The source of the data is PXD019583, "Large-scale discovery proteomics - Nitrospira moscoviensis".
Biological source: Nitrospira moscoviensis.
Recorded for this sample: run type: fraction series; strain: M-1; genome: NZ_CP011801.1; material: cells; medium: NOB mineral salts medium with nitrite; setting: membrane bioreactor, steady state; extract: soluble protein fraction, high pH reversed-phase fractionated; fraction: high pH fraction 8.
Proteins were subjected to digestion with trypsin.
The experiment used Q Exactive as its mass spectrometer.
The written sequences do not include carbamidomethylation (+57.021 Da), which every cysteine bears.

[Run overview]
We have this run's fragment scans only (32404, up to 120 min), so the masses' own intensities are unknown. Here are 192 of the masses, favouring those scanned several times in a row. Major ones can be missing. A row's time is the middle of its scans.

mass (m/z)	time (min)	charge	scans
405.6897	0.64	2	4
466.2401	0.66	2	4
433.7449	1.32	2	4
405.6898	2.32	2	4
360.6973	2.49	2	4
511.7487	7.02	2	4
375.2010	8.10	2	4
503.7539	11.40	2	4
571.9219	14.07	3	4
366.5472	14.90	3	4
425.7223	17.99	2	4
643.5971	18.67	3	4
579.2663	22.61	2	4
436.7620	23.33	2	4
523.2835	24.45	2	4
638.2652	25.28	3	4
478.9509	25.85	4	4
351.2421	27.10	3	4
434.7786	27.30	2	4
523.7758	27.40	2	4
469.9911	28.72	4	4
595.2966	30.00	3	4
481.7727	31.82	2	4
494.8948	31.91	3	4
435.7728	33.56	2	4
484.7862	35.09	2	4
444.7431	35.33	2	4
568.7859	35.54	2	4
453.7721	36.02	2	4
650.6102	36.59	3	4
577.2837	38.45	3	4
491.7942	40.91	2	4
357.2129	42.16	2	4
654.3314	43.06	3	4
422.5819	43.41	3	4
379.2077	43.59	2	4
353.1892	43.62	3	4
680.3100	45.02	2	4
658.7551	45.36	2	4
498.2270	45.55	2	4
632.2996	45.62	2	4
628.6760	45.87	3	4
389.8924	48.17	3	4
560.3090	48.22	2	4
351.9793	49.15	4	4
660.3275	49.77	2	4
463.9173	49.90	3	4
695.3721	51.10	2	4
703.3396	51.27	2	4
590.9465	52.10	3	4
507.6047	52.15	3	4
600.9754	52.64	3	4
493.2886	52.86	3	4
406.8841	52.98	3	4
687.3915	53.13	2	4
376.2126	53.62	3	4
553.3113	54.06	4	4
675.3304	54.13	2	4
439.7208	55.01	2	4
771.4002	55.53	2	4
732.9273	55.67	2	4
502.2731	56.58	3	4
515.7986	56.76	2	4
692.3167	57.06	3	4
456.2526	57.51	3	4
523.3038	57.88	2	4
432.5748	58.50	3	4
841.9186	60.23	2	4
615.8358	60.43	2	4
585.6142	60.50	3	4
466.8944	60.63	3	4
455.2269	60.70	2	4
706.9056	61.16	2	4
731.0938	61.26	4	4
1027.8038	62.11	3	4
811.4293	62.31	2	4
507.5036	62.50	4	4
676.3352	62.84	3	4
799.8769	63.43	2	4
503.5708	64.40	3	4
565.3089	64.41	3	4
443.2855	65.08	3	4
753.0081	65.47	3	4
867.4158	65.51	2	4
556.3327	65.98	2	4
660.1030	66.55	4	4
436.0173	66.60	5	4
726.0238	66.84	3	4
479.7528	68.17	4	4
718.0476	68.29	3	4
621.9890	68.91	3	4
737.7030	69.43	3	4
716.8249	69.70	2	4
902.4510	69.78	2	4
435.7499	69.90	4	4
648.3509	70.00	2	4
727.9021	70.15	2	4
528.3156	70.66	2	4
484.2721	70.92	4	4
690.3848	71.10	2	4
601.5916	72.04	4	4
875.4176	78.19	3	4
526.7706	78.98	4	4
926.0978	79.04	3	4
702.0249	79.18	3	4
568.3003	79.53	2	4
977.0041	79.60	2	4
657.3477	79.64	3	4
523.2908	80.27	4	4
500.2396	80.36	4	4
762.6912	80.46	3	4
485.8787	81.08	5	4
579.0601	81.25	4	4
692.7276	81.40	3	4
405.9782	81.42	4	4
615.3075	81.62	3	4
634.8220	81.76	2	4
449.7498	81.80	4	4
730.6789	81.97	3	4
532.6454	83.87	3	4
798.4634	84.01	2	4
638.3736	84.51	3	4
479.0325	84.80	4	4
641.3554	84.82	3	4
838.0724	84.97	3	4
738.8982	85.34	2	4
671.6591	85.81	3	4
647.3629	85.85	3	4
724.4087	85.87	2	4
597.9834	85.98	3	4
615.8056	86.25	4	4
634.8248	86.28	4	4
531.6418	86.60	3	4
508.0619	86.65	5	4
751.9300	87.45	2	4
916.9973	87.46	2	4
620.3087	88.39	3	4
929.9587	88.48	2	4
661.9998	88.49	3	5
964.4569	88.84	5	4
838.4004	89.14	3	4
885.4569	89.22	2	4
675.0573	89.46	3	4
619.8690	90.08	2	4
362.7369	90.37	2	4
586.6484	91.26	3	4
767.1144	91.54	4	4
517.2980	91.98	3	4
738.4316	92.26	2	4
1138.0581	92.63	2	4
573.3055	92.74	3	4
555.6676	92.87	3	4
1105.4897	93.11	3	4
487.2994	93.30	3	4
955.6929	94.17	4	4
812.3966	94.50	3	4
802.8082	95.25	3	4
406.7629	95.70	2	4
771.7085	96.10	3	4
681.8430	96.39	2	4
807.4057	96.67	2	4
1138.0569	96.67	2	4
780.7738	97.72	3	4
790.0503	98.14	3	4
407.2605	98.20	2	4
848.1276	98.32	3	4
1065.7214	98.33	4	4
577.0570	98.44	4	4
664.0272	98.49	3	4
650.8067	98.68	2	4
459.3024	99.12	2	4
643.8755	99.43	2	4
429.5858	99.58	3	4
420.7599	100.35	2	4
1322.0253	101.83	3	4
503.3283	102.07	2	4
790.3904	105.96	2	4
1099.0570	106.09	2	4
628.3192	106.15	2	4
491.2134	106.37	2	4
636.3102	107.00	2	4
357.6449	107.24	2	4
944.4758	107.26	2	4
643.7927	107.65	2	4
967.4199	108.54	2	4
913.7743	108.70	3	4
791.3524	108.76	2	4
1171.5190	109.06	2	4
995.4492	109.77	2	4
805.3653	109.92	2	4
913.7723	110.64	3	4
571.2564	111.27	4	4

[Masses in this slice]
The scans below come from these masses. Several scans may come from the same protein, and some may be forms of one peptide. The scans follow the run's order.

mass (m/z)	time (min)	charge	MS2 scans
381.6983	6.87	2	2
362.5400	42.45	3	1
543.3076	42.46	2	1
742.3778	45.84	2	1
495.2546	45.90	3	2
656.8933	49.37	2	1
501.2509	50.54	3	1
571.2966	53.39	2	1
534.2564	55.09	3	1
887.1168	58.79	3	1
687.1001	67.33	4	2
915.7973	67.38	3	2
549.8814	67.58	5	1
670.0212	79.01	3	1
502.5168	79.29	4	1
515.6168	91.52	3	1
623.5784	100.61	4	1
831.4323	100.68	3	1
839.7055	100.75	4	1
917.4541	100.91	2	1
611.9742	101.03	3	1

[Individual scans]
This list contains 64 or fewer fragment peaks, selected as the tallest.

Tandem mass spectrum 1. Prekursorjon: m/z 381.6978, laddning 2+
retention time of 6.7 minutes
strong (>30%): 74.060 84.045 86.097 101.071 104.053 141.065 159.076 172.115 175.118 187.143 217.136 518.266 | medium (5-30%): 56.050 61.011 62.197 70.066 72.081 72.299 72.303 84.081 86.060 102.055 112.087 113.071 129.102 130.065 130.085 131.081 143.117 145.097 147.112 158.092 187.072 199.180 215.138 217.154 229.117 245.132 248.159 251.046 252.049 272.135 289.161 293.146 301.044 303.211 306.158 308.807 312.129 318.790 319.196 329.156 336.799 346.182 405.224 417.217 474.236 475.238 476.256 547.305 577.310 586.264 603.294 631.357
Candidate peptides:
  MITAGNR (98%)
From: Valine--tRNA ligase (valS, A0A0K2GDE5)
Annotation: 175.118 is y1; 289.161 is y2; 518.266 is y5; 631.357 is y6; 245.132 is b2; 346.182 is b3; 417.217 is b4; 474.236 is b5; 158.092 is y1-NH3; 272.135 is y2-NH3; 329.156 is y3-NH3; 217.136 is a2; 74.060 is immonium T; 86.097 is immonium L/I; 104.053 is immonium M; 112.087 is immonium R-NH3

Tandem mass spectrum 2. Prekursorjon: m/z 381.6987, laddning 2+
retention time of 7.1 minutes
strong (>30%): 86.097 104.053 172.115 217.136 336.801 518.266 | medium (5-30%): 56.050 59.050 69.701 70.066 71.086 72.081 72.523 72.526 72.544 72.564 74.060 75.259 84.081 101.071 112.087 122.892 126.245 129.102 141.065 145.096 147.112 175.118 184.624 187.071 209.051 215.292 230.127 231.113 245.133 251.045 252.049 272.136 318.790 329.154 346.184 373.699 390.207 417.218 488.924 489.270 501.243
The same precursor as scan 1 and at about the same time. The peaks in common include that scan's b2, b3, b4, y1 and y5.
Candidate peptides:
  MITAGNR (85%)
  none of these (15%)
From: Valine--tRNA ligase (valS, A0A0K2GDE5)
Annotation: 175.118 is y1; 518.266 is y5; 245.133 is b2; 346.184 is b3; 417.218 is b4; 272.136 is y2-NH3; 329.154 is y3-NH3; 501.243 is y5-NH3; 217.136 is a2; 74.060 is immonium T; 86.097 is immonium L/I; 104.053 is immonium M; 112.087 is immonium R-NH3

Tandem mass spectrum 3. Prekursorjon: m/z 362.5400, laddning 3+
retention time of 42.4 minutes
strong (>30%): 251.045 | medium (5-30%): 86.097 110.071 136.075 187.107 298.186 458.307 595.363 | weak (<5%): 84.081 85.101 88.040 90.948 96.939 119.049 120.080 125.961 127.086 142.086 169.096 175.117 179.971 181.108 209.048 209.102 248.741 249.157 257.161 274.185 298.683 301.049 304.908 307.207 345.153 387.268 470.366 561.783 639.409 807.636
Candidate peptides:
  DVYIHALVR (99%)
From: Valine--tRNA ligase (valS, A0A0K2GDE5)
Annotation: 175.117 is y1; 274.185 is y2; 387.268 is y3; 458.307 is y4; 595.363 is y5; 298.186 is y5++; 257.161 is y2-NH3; 88.040 is a1; 187.107 is a2; 86.097 is immonium L/I; 110.071 is immonium H; 136.075 is immonium Y

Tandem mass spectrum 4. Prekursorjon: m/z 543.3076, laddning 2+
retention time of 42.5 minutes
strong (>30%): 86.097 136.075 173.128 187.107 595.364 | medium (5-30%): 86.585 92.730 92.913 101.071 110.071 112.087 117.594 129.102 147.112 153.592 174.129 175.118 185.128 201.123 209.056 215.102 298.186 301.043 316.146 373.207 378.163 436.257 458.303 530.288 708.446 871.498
Same neutral mass as scan 3, at another charge and at about the same time. Shared peaks include scan 3's y1, y4, y5 and y5++.
Candidate peptides:
  DVYIHALVR (99%)
From: Valine--tRNA ligase (valS, A0A0K2GDE5)
Annotation: 175.118 is y1; 458.303 is y4; 595.364 is y5; 298.186 is y5++; 708.446 is y6; 871.498 is y7; 436.257 is y7++; 215.102 is b2; 378.163 is b3; 187.107 is a2; 185.128 is internal AL; 86.097 is immonium L/I; 110.071 is immonium H; 112.087 is immonium R-NH3; 136.075 is immonium Y

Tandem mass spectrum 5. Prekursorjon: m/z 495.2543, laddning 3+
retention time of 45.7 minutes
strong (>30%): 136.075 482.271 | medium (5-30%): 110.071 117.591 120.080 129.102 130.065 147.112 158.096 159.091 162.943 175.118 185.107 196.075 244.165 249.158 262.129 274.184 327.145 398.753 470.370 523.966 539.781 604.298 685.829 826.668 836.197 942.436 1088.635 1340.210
Candidate peptides:
  LYEDGLIYRGER (90%)
From: Valine--tRNA ligase (valS, A0A0K2GDE5)
Annotation: 175.118 is y1; 482.271 is y8++; 539.781 is y9++; 604.298 is y10++; 685.829 is y11++; 249.158 is a2; 136.075 is immonium Y

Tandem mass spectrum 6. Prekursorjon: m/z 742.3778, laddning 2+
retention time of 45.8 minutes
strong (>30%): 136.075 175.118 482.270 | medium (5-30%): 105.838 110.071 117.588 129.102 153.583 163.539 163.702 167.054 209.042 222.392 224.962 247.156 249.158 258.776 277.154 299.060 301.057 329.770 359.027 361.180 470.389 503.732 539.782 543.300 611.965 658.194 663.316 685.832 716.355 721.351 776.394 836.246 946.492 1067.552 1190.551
Same neutral mass as scan 5, at another charge and at about the same time. Shared peaks include scan 5's y1, y8++, y9++ and y11++.
Candidate peptides:
  LYEDGLIYRGER (99%)
From: Valine--tRNA ligase (valS, A0A0K2GDE5)
Annotation: 175.118 is y1; 361.180 is y3; 482.270 is y8++; 539.782 is y9++; 685.832 is y11++; 277.154 is b2; 663.316 is y5-NH3; 776.394 is y6-NH3; 249.158 is a2; 136.075 is immonium Y

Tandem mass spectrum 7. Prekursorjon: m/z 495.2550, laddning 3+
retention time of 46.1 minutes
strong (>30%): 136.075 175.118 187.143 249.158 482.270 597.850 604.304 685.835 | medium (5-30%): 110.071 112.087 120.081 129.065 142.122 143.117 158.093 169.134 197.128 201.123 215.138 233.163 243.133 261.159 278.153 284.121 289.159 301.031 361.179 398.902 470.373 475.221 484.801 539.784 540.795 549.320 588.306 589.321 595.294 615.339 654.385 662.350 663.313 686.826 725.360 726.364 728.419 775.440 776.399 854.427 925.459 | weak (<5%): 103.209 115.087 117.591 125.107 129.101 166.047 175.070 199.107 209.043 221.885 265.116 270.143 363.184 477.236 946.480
Same precursor as scan 5 and at about the same time. Shared peaks include scan 5's y1, y8++, y9++, y10++ and y11++.
Candidate peptides:
  LYEDGLIYRGER (99%)
From: Valine--tRNA ligase (valS, A0A0K2GDE5)
Annotation: 175.118 is y1; 361.179 is y3; 482.270 is y8++; 539.784 is y9++; 604.304 is y10++; 685.835 is y11++; 158.093 is y1-NH3; 663.313 is y5-NH3; 776.399 is y6-NH3; 595.294 is y10-H2O++; 249.158 is a2; 112.087 is immonium R-NH3; 136.075 is immonium Y

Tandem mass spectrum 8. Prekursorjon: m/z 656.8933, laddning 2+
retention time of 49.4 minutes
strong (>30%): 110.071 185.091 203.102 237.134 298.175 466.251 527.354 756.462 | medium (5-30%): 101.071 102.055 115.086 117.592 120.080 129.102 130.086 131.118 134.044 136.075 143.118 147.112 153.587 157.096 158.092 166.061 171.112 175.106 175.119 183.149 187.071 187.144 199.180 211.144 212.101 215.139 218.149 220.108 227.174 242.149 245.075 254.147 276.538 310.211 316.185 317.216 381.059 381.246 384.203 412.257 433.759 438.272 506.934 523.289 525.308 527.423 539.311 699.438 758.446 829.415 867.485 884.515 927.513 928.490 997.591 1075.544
Candidate peptides:
  TTILQGATPIVAK (99%)
From: Valine--tRNA ligase (valS, A0A0K2GDE5)
Annotation: 147.112 is y1; 218.149 is y2; 317.216 is y3; 527.354 is y5; 699.438 is y7; 756.462 is y8; 884.515 is y9; 997.591 is y10; 203.102 is b2; 316.185 is b3; 129.102 is y1-H2O; 130.086 is y1-NH3; 867.485 is y9-NH3; 433.759 is y9-H2O++; 185.091 is b2-H2O; 298.175 is b3-H2O; 539.311 is b5-H2O; 175.106 is a2; 143.118 is internal VA-CO; 171.112 is internal VA; 183.149 is internal PI-CO; 187.144 is internal TI-CO; 199.180 is internal IL-CO; 211.144 is internal PI; 215.139 is internal TI; 227.174 is internal IL; 242.149 is internal LQ; 310.211 is internal PIV; 381.246 is internal PIVA; 412.257 is internal ILQG; 101.071 is immonium Q

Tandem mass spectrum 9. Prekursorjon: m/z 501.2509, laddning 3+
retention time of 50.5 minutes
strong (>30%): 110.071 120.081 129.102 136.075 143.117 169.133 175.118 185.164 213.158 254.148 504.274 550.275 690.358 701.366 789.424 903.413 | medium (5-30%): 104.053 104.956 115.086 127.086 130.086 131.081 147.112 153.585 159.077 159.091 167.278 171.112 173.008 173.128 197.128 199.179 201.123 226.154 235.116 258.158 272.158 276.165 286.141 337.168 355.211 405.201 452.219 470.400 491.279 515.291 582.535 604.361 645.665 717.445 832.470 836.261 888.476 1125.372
Candidate peptides:
  ASIMPVSDWPKDR (99%)
From: Valine--tRNA ligase (valS, A0A0K2GDE5)
Annotation: 175.118 is y1; 515.291 is y4; 701.366 is y5; 903.413 is y7; 452.219 is y7++; 550.275 is y9++; 159.077 is b2; 272.158 is b3; 254.148 is b3-H2O; 131.081 is a2; 104.053 is immonium M; 159.091 is immonium W
Looks chimeric with: GLDLISGTVK/2 at m/z 501.79, with 147.112 is y1; 171.112 is b2; 286.141 is b3; 491.279 is y5; 604.361 is y6; 717.445 is y7; 832.470 is y8

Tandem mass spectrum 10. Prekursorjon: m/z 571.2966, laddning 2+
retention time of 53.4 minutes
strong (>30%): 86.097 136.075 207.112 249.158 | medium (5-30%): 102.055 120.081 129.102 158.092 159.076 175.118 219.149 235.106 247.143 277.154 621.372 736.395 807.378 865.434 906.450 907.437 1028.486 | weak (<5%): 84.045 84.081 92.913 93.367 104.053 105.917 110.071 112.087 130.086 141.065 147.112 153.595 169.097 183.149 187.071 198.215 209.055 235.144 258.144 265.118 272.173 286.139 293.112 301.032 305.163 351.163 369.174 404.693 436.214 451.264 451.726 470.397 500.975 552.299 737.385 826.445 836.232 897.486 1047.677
Candidate peptides:
  LYEDGLIYR (99%)
From: Valine--tRNA ligase (valS, A0A0K2GDE5)
Annotation: 175.118 is y1; 451.264 is y3; 621.372 is y5; 736.395 is y6; 865.434 is y7; 277.154 is b2; 158.092 is y1-NH3; 249.158 is a2; 265.118 is internal YE-CO; 286.139 is internal DGL; 293.112 is internal YE; 84.045 is immonium E-H2O; 86.097 is immonium L/I; 102.055 is immonium E; 112.087 is immonium R-NH3; 136.075 is immonium Y

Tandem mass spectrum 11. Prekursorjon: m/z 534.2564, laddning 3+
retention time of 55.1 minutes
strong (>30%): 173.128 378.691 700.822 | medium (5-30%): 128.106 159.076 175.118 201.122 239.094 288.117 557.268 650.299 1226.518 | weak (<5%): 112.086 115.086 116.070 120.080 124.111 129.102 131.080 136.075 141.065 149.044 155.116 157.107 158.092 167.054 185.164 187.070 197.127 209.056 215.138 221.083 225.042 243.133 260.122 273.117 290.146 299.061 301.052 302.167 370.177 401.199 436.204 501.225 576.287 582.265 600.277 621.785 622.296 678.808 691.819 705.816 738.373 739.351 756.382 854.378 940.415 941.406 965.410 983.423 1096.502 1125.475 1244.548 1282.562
Candidate peptides:
  TVTGELEDYRFDR (99%)
From: Valine--tRNA ligase (valS, A0A0K2GDE5)
Annotation: 175.118 is y1; 290.146 is y2; 756.382 is y5; 378.691 is y5++; 436.204 is y6++; 557.268 is y8++; 621.785 is y9++; 650.299 is y10++; 700.822 is y11++; 201.122 is b2; 302.167 is b3; 157.107 is y1-H2O; 158.092 is y1-NH3; 273.117 is y2-NH3; 576.287 is y4-NH3; 739.351 is y5-NH3; 370.177 is y5-NH3++; 854.378 is y6-NH3; 983.423 is y7-NH3; 1096.502 is y8-NH3; 1282.562 is y10-NH3; 691.819 is y11-H2O++; 173.128 is a2; 131.080 is internal TG-CO; 141.065 is internal TG-H2O; 159.076 is internal TG; 187.070 is internal GE; 215.138 is internal EL-CO; 243.133 is internal EL; 288.117 is internal TGE; 401.199 is internal TGEL; 582.265 is internal DYRF; 112.086 is immonium R-NH3; 120.080 is immonium F; 136.075 is immonium Y

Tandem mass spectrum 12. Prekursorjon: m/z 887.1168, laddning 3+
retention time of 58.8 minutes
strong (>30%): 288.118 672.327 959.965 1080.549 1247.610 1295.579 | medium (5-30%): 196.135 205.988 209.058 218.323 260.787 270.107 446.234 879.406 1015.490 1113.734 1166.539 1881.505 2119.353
Candidate peptides:
  GETIVLQPYPAVVPDRHDPEAEAR (60%)
  none of these (40%)
From: Valine--tRNA ligase (valS, A0A0K2GDE5), if the peptide is right
Annotation: 446.234 is y4; 672.327 is y6; 959.965 is y17++; 1080.549 is y19++; 288.118 is b3; 1015.490 is y18-NH3++; 270.107 is b3-H2O

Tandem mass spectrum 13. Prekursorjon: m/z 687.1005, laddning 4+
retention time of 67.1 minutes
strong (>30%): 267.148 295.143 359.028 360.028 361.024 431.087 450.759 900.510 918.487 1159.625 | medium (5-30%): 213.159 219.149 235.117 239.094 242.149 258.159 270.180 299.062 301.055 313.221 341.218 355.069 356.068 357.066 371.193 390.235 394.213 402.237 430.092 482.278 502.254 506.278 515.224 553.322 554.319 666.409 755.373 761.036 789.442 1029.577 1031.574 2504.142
Candidate peptides:
  FFVAQDDSHSAGSLAALQPHLAHLGR (90%)
From: Valine--tRNA ligase (valS, A0A0K2GDE5)
Annotation: 482.278 is y4; 553.322 is y5; 666.409 is y6; 402.237 is y7++; 900.510 is y8; 450.759 is y8++; 918.487 is y18++; 295.143 is b2; 394.213 is b3; 755.373 is b22+++; 506.278 is y9-NH3++; 515.224 is b9-H2O++; 267.148 is a2; 235.117 is internal PH; 242.149 is internal LQ
Looks chimeric with: VIGAIESALQTAAK/2 at m/z 686.39, with 213.159 is b2; 270.180 is b3; 341.218 is b4; 390.235 is y4; 789.442 is y8; 1031.574 is y10; 1159.625 is y12

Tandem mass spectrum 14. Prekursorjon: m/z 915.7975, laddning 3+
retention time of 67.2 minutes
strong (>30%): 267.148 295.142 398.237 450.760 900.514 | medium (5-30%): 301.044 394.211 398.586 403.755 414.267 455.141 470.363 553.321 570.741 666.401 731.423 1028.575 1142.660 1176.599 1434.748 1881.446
Same neutral mass as scan 13, in a different charge state and at about the same time. Shared peaks include scan 13's b2, b3, y5, y6, y8 and y8++.
Candidate peptides:
  FFVAQDDSHSAGSLAALQPHLAHLGR (60%)
  none of these (40%)
From: Valine--tRNA ligase (valS, A0A0K2GDE5), if the peptide is right
Annotation: 553.321 is y5; 666.401 is y6; 900.514 is y8; 450.760 is y8++; 1028.575 is y9; 1176.599 is y23++; 295.142 is b2; 394.211 is b3; 267.148 is a2

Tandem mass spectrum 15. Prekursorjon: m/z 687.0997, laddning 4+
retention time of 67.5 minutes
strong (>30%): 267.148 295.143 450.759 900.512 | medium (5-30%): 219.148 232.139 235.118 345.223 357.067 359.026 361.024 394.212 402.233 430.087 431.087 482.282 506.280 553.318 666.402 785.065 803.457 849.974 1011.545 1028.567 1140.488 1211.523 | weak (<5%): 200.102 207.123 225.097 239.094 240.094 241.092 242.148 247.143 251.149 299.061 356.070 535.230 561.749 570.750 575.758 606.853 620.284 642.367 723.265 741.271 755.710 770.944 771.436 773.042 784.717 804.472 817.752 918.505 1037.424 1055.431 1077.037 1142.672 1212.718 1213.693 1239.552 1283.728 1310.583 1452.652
Same precursor as scan 13 and at about the same time. Recurring here: scan 13's b3, y4, y5, y6, y7++, y8, y8++ and y18++.
Candidate peptides:
  FFVAQDDSHSAGSLAALQPHLAHLGR (99%)
From: Valine--tRNA ligase (valS, A0A0K2GDE5)
Annotation: 232.139 is y2; 345.223 is y3; 482.282 is y4; 553.318 is y5; 666.402 is y6; 803.457 is y7; 402.233 is y7++; 900.512 is y8; 450.759 is y8++; 1028.567 is y9; 606.853 is y11++; 1283.728 is y12; 642.367 is y12++; 770.944 is y15++; 849.974 is y17++; 918.505 is y18++; 1077.037 is y21++; 817.752 is y24+++; 295.143 is b2; 394.212 is b3; 1011.545 is y9-NH3; 506.280 is y9-NH3++; 267.148 is a2; 200.102 is internal AQ; 207.123 is internal PH-CO; 219.148 is internal FV-CO; 225.097 is internal SH; 235.118 is internal PH; 242.148 is internal LQ; 247.143 is internal FV; 251.149 is internal HL

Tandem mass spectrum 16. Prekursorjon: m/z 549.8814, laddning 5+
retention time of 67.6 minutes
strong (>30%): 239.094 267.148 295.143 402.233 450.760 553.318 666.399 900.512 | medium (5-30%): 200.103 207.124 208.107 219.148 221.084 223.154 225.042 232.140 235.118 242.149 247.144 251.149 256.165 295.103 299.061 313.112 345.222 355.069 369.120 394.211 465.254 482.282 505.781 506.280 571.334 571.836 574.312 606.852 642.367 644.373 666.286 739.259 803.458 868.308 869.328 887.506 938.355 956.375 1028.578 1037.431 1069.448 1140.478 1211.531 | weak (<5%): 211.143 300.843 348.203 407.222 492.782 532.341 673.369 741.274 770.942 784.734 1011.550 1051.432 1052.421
The same neutral mass as scan 15, at another charge and at about the same time. Recurring here: scan 15's y7, y7++, y8, y8++, y9, y11++, y12++ and y15++.
Candidate peptides:
  FFVAQDDSHSAGSLAALQPHLAHLGR (99%)
From: Valine--tRNA ligase (valS, A0A0K2GDE5)
Annotation: 232.140 is y2; 345.222 is y3; 482.282 is y4; 553.318 is y5; 666.399 is y6; 803.458 is y7; 402.233 is y7++; 900.512 is y8; 450.760 is y8++; 300.843 is y8+++; 1028.578 is y9; 571.334 is y10++; 606.852 is y11++; 642.367 is y12++; 770.942 is y15++; 784.734 is y23+++; 295.143 is b2; 394.211 is b3; 465.254 is b4; 1011.550 is y9-NH3; 506.280 is y9-NH3++; 666.286 is b13-H2O++; 267.148 is a2; 200.103 is internal AQ; 207.124 is internal PH-CO; 219.148 is internal FV-CO; 223.154 is internal HL-CO; 235.118 is internal PH; 242.149 is internal LQ; 247.144 is internal FV; 251.149 is internal HL; 256.165 is internal LAA; 348.203 is internal PHL; 571.836 is y10++ iso1

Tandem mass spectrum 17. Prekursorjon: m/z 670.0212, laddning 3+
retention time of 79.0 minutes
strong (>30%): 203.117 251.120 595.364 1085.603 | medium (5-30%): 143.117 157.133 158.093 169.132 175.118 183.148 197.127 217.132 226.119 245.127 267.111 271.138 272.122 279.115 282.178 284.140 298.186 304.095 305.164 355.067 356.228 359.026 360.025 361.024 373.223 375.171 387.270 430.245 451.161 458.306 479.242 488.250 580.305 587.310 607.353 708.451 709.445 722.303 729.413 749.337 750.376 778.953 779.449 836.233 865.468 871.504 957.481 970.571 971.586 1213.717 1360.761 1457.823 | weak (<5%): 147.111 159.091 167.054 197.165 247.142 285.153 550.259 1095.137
Candidate peptides:
  FMGDVPFKDVYIHALVR via the M+1 peak (99%)
From: Valine--tRNA ligase (valS, A0A0K2GDE5)
Annotation: 175.118 is y1; 387.270 is y3; 458.306 is y4; 595.364 is y5; 298.186 is y5++; 708.451 is y6; 871.504 is y7; 970.571 is y8; 1085.603 is y9; 607.353 is y10++; 1360.761 is y11; 1457.823 is y12; 729.413 is y12++; 778.953 is y13++; 279.115 is b2; 451.161 is b4; 158.093 is y1-NH3; 251.120 is a2; 169.132 is internal VP-CO; 197.127 is internal VP; 217.132 is internal PF-CO; 245.127 is internal PF; 272.122 is internal GDV; 304.095 is internal MGD; 373.223 is internal PFK; 488.250 is internal PFKD; 750.376 is internal PFKDVY; 779.449 is y13++ iso1

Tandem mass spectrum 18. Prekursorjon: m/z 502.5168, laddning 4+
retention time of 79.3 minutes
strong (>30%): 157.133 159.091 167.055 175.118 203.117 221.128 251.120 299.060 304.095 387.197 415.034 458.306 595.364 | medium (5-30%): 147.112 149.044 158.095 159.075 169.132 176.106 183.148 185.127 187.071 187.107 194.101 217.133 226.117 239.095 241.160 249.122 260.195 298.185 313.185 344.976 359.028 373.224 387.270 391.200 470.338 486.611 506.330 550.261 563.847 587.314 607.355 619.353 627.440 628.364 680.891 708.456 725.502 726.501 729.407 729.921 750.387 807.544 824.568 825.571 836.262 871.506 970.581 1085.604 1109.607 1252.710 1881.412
Against scan 4, the neutral mass is about 921.44 Da heavier. The peaks in common include scan 4's y1, y4, y5, y5++, y6 and y7.
Candidate peptides:
  FMGDVPFKDVYIHALVR (99%)
From: Valine--tRNA ligase (valS, A0A0K2GDE5)
Annotation: 175.118 is y1; 387.270 is y3; 458.306 is y4; 595.364 is y5; 298.185 is y5++; 708.456 is y6; 871.506 is y7; 970.581 is y8; 1085.604 is y9; 607.355 is y10++; 680.891 is y11++; 729.407 is y12++; 486.611 is y12+++; 158.095 is y1-NH3; 251.120 is a2; 304.095 is internal MGD; 373.224 is internal PFK; 587.314 is internal PFKDV

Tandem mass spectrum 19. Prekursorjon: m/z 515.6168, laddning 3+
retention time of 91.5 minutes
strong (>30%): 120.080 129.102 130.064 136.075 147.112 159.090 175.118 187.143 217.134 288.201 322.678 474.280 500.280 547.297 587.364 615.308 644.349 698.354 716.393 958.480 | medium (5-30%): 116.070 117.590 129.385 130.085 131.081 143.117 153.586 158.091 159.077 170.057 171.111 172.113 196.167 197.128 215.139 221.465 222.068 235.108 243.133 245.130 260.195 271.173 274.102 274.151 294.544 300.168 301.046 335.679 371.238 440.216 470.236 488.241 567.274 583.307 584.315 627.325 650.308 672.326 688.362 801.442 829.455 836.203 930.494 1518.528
Candidate peptides:
  RTLEDTLEIWLR (99%)
From: Valine--tRNA ligase (valS, A0A0K2GDE5)
Annotation: 175.118 is y1; 288.201 is y2; 474.280 is y3; 587.364 is y4; 644.349 is y10++; 371.238 is b3; 500.280 is b4; 615.308 is b5; 958.480 is b8; 158.091 is y1-NH3; 271.173 is y2-NH3; 187.143 is internal TL-CO; 197.128 is internal TL-H2O; 215.139 is internal TL; 243.133 is internal LE; 300.168 is internal IW; 159.090 is immonium W

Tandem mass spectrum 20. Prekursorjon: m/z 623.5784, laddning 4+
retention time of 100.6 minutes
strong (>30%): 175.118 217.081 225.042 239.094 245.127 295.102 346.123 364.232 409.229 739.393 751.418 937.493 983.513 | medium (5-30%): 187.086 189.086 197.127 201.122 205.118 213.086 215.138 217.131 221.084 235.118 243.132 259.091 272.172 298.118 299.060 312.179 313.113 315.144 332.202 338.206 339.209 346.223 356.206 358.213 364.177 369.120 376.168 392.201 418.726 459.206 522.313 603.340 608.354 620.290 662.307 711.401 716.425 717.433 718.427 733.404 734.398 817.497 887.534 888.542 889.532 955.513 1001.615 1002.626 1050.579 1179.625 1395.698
Candidate peptides:
  LLHPFMPFISEEIWQTLPHR (99%)
From: Valine--tRNA ligase (valS, A0A0K2GDE5)
Annotation: 175.118 is y1; 312.179 is y2; 409.229 is y3; 205.118 is y3++; 522.313 is y4; 751.418 is y6; 937.493 is y7; 1050.579 is y8; 1179.625 is y9; 1395.698 is y11; 364.232 is b3; 608.354 is b5; 739.393 is b6; 418.726 is b7++; 983.513 is b8; 392.201 is y3-NH3; 733.404 is y6-H2O; 734.398 is y6-NH3; 346.223 is b3-H2O; 711.401 is a6; 955.513 is a8; 189.086 is internal SE-CO; 197.127 is internal TL-H2O; 201.122 is internal IS; 215.138 is internal TL; 217.081 is internal SE; 217.131 is internal PF-CO; 235.118 is internal HP; 243.132 is internal EI; 245.127 is internal PF; 259.091 is internal EE; 315.144 is internal WQ; 346.123 is internal SEE; 358.213 is internal PFI; 376.168 is internal PFM; 459.206 is internal ISEE; 620.290 is internal PFMPF

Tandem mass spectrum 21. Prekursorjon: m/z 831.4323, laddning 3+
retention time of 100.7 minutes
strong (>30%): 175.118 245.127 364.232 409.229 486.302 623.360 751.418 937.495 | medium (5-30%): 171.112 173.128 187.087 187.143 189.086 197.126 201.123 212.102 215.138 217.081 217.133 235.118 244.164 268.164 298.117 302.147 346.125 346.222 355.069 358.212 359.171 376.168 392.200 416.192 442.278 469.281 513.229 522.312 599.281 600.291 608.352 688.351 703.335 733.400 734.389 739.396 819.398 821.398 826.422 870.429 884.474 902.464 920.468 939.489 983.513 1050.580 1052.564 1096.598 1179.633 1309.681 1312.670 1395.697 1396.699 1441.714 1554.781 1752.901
Candidate peptides:
  LLHPFMPFISEEIWQTLPHR via the M+1 peak (99%)
From: Valine--tRNA ligase (valS, A0A0K2GDE5)
Annotation: 175.118 is y1; 409.229 is y3; 522.312 is y4; 623.360 is y5; 751.418 is y6; 937.495 is y7; 1050.580 is y8; 1179.633 is y9; 1395.697 is y11; 1752.901 is y14; 364.232 is b3; 608.352 is b5; 739.396 is b6; 983.513 is b8; 1096.598 is b9; 1312.670 is b11; 1441.714 is b12; 392.200 is y3-NH3; 734.389 is y6-NH3; 920.468 is y7-NH3; 346.222 is b3-H2O; 173.128 is internal IS-CO; 187.143 is internal TL-CO; 189.086 is internal SE-CO; 197.126 is internal TL-H2O; 201.123 is internal IS; 215.138 is internal TL; 217.081 is internal SE; 217.133 is internal PF-CO; 235.118 is internal HP; 245.127 is internal PF; 346.125 is internal SEE; 358.212 is internal PFI; 376.168 is internal PFM; 416.192 is internal WQT; 513.229 is internal HPFM; 1396.699 is y11 iso1

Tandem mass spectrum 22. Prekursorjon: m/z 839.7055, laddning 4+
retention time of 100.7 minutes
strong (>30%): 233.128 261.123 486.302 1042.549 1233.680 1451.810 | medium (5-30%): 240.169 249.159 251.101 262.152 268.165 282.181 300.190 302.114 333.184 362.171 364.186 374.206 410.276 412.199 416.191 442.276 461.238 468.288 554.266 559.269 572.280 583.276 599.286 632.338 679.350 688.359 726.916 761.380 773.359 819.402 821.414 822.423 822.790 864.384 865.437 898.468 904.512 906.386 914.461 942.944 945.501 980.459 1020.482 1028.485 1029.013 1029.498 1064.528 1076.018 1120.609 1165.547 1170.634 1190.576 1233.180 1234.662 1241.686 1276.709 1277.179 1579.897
Candidate peptides:
  TVVEPYLSPQWFVDIKPLAKPAIEAVETGR via the M+2 peak (85%)
  none of these (15%)
From: Valine--tRNA ligase (valS, A0A0K2GDE5)
Annotation: 333.184 is y3; 632.338 is y6; 761.380 is y7; 945.501 is y9; 1042.549 is y10; 1170.634 is y11; 1241.686 is y12; 1451.810 is y14; 1579.897 is y15; 904.512 is y17++; 1120.609 is y20++; 1233.180 is y22++; 1276.709 is y23++; 300.190 is b3; 282.181 is b3-H2O; 362.171 is internal FVD; 364.186 is internal YLS; 374.206 is internal PYL; 410.276 is internal KPLA; 412.199 is internal PQW; 461.238 is internal PYLS; 773.359 is internal PQWFVD; 1233.680 is y22++ iso1

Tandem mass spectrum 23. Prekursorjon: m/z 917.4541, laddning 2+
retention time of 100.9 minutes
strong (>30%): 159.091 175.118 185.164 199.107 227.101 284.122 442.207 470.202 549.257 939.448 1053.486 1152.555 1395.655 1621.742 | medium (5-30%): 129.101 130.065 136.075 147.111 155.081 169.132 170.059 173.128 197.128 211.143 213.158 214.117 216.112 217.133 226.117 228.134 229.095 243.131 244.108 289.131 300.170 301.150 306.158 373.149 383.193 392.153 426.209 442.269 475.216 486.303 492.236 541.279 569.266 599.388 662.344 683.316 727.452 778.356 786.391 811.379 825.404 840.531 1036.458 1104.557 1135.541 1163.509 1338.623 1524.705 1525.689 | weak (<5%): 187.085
Candidate peptides:
  VIPEGWVNNYLGWMR (99%)
From: Valine--tRNA ligase (valS, A0A0K2GDE5)
Annotation: 175.118 is y1; 306.158 is y2; 492.236 is y3; 549.257 is y4; 662.344 is y5; 825.404 is y6; 939.448 is y7; 1053.486 is y8; 1152.555 is y9; 1338.623 is y10; 1395.655 is y11; 1524.705 is y12; 1621.742 is y13; 811.379 is y13++; 213.158 is b2; 289.131 is y2-NH3; 1036.458 is y8-NH3; 185.164 is a2; 199.107 is internal PE-CO; 211.143 is internal IP; 214.117 is internal VN; 216.112 is internal GW-CO; 227.101 is internal PE; 244.108 is internal GW; 284.122 is internal PEG; 373.149 is internal EGW; 392.153 is internal NNY; 470.202 is internal PEGW; 569.266 is internal PEGWV; 683.316 is internal PEGWVN; 136.075 is immonium Y; 159.091 is immonium W

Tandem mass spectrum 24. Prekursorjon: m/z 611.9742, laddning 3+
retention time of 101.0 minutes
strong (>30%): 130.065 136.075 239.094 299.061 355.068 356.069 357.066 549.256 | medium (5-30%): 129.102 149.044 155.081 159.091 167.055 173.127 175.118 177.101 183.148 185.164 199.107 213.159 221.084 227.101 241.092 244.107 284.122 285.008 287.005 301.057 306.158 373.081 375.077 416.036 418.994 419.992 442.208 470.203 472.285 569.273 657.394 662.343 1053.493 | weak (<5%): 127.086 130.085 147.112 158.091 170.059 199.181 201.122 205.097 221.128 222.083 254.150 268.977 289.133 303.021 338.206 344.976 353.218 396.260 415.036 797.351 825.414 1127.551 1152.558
The same neutral mass as scan 23, at another charge and at about the same time. The peaks in common include that scan's b2, y1, y2, y4, y5, y6, y8 and y9.
Candidate peptides:
  VIPEGWVNNYLGWMR (99%)
From: Valine--tRNA ligase (valS, A0A0K2GDE5)
Annotation: 175.118 is y1; 306.158 is y2; 549.256 is y4; 662.343 is y5; 825.414 is y6; 1053.493 is y8; 1152.558 is y9; 213.159 is b2; 158.091 is y1-NH3; 289.133 is y2-NH3; 185.164 is a2; 284.122 is internal PEG; 470.203 is internal PEGW; 569.273 is internal PEGWV; 136.075 is immonium Y; 159.091 is immonium W

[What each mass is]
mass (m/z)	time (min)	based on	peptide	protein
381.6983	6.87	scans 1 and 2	MITAGNR	valS
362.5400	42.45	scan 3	DVYIHALVR	valS
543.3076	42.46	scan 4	DVYIHALVR	valS
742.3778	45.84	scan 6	LYEDGLIYRGER	valS
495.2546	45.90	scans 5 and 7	LYEDGLIYRGER	valS
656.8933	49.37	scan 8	TTILQGATPIVAK	valS
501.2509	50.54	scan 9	ASIMPVSDWPKDR	valS
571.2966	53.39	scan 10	LYEDGLIYR	valS
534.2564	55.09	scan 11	TVTGELEDYRFDR	valS
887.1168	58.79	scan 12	GETIVLQPYPAVVPDRHDPEAEAR (uncertain)	valS, if the peptide is right
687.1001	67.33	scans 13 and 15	FFVAQDDSHSAGSLAALQPHLAHLGR	valS
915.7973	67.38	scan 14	FFVAQDDSHSAGSLAALQPHLAHLGR (uncertain)	valS, if the peptide is right
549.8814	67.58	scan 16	FFVAQDDSHSAGSLAALQPHLAHLGR	valS
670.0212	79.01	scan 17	FMGDVPFKDVYIHALVR via the M+1 peak	valS
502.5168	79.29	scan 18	FMGDVPFKDVYIHALVR	valS
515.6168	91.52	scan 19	RTLEDTLEIWLR	valS
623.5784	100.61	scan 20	LLHPFMPFISEEIWQTLPHR	valS
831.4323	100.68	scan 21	LLHPFMPFISEEIWQTLPHR via the M+1 peak	valS
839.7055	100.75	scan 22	TVVEPYLSPQWFVDIKPLAKPAIEAVETGR via the M+2 peak	valS
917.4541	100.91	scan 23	VIPEGWVNNYLGWMR	valS
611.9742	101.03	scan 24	VIPEGWVNNYLGWMR	valS

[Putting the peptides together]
- Scans 1, 2, 3, 4, 5, 6, 7, 8, 9, 10, 11, 13, 15, 16, 17, 18, 19, 20, 21, 22, 23 and 24: 13 peptides of Valine--tRNA ligase (valS, A0A0K2GDE5). These scans cover residues 164-175, 365-394, 397-411, 441-460, 534-550, 650-662, 700-731, 783-808 and 811-823 of its 913 residues. Scans 12 and 14 may belong here too.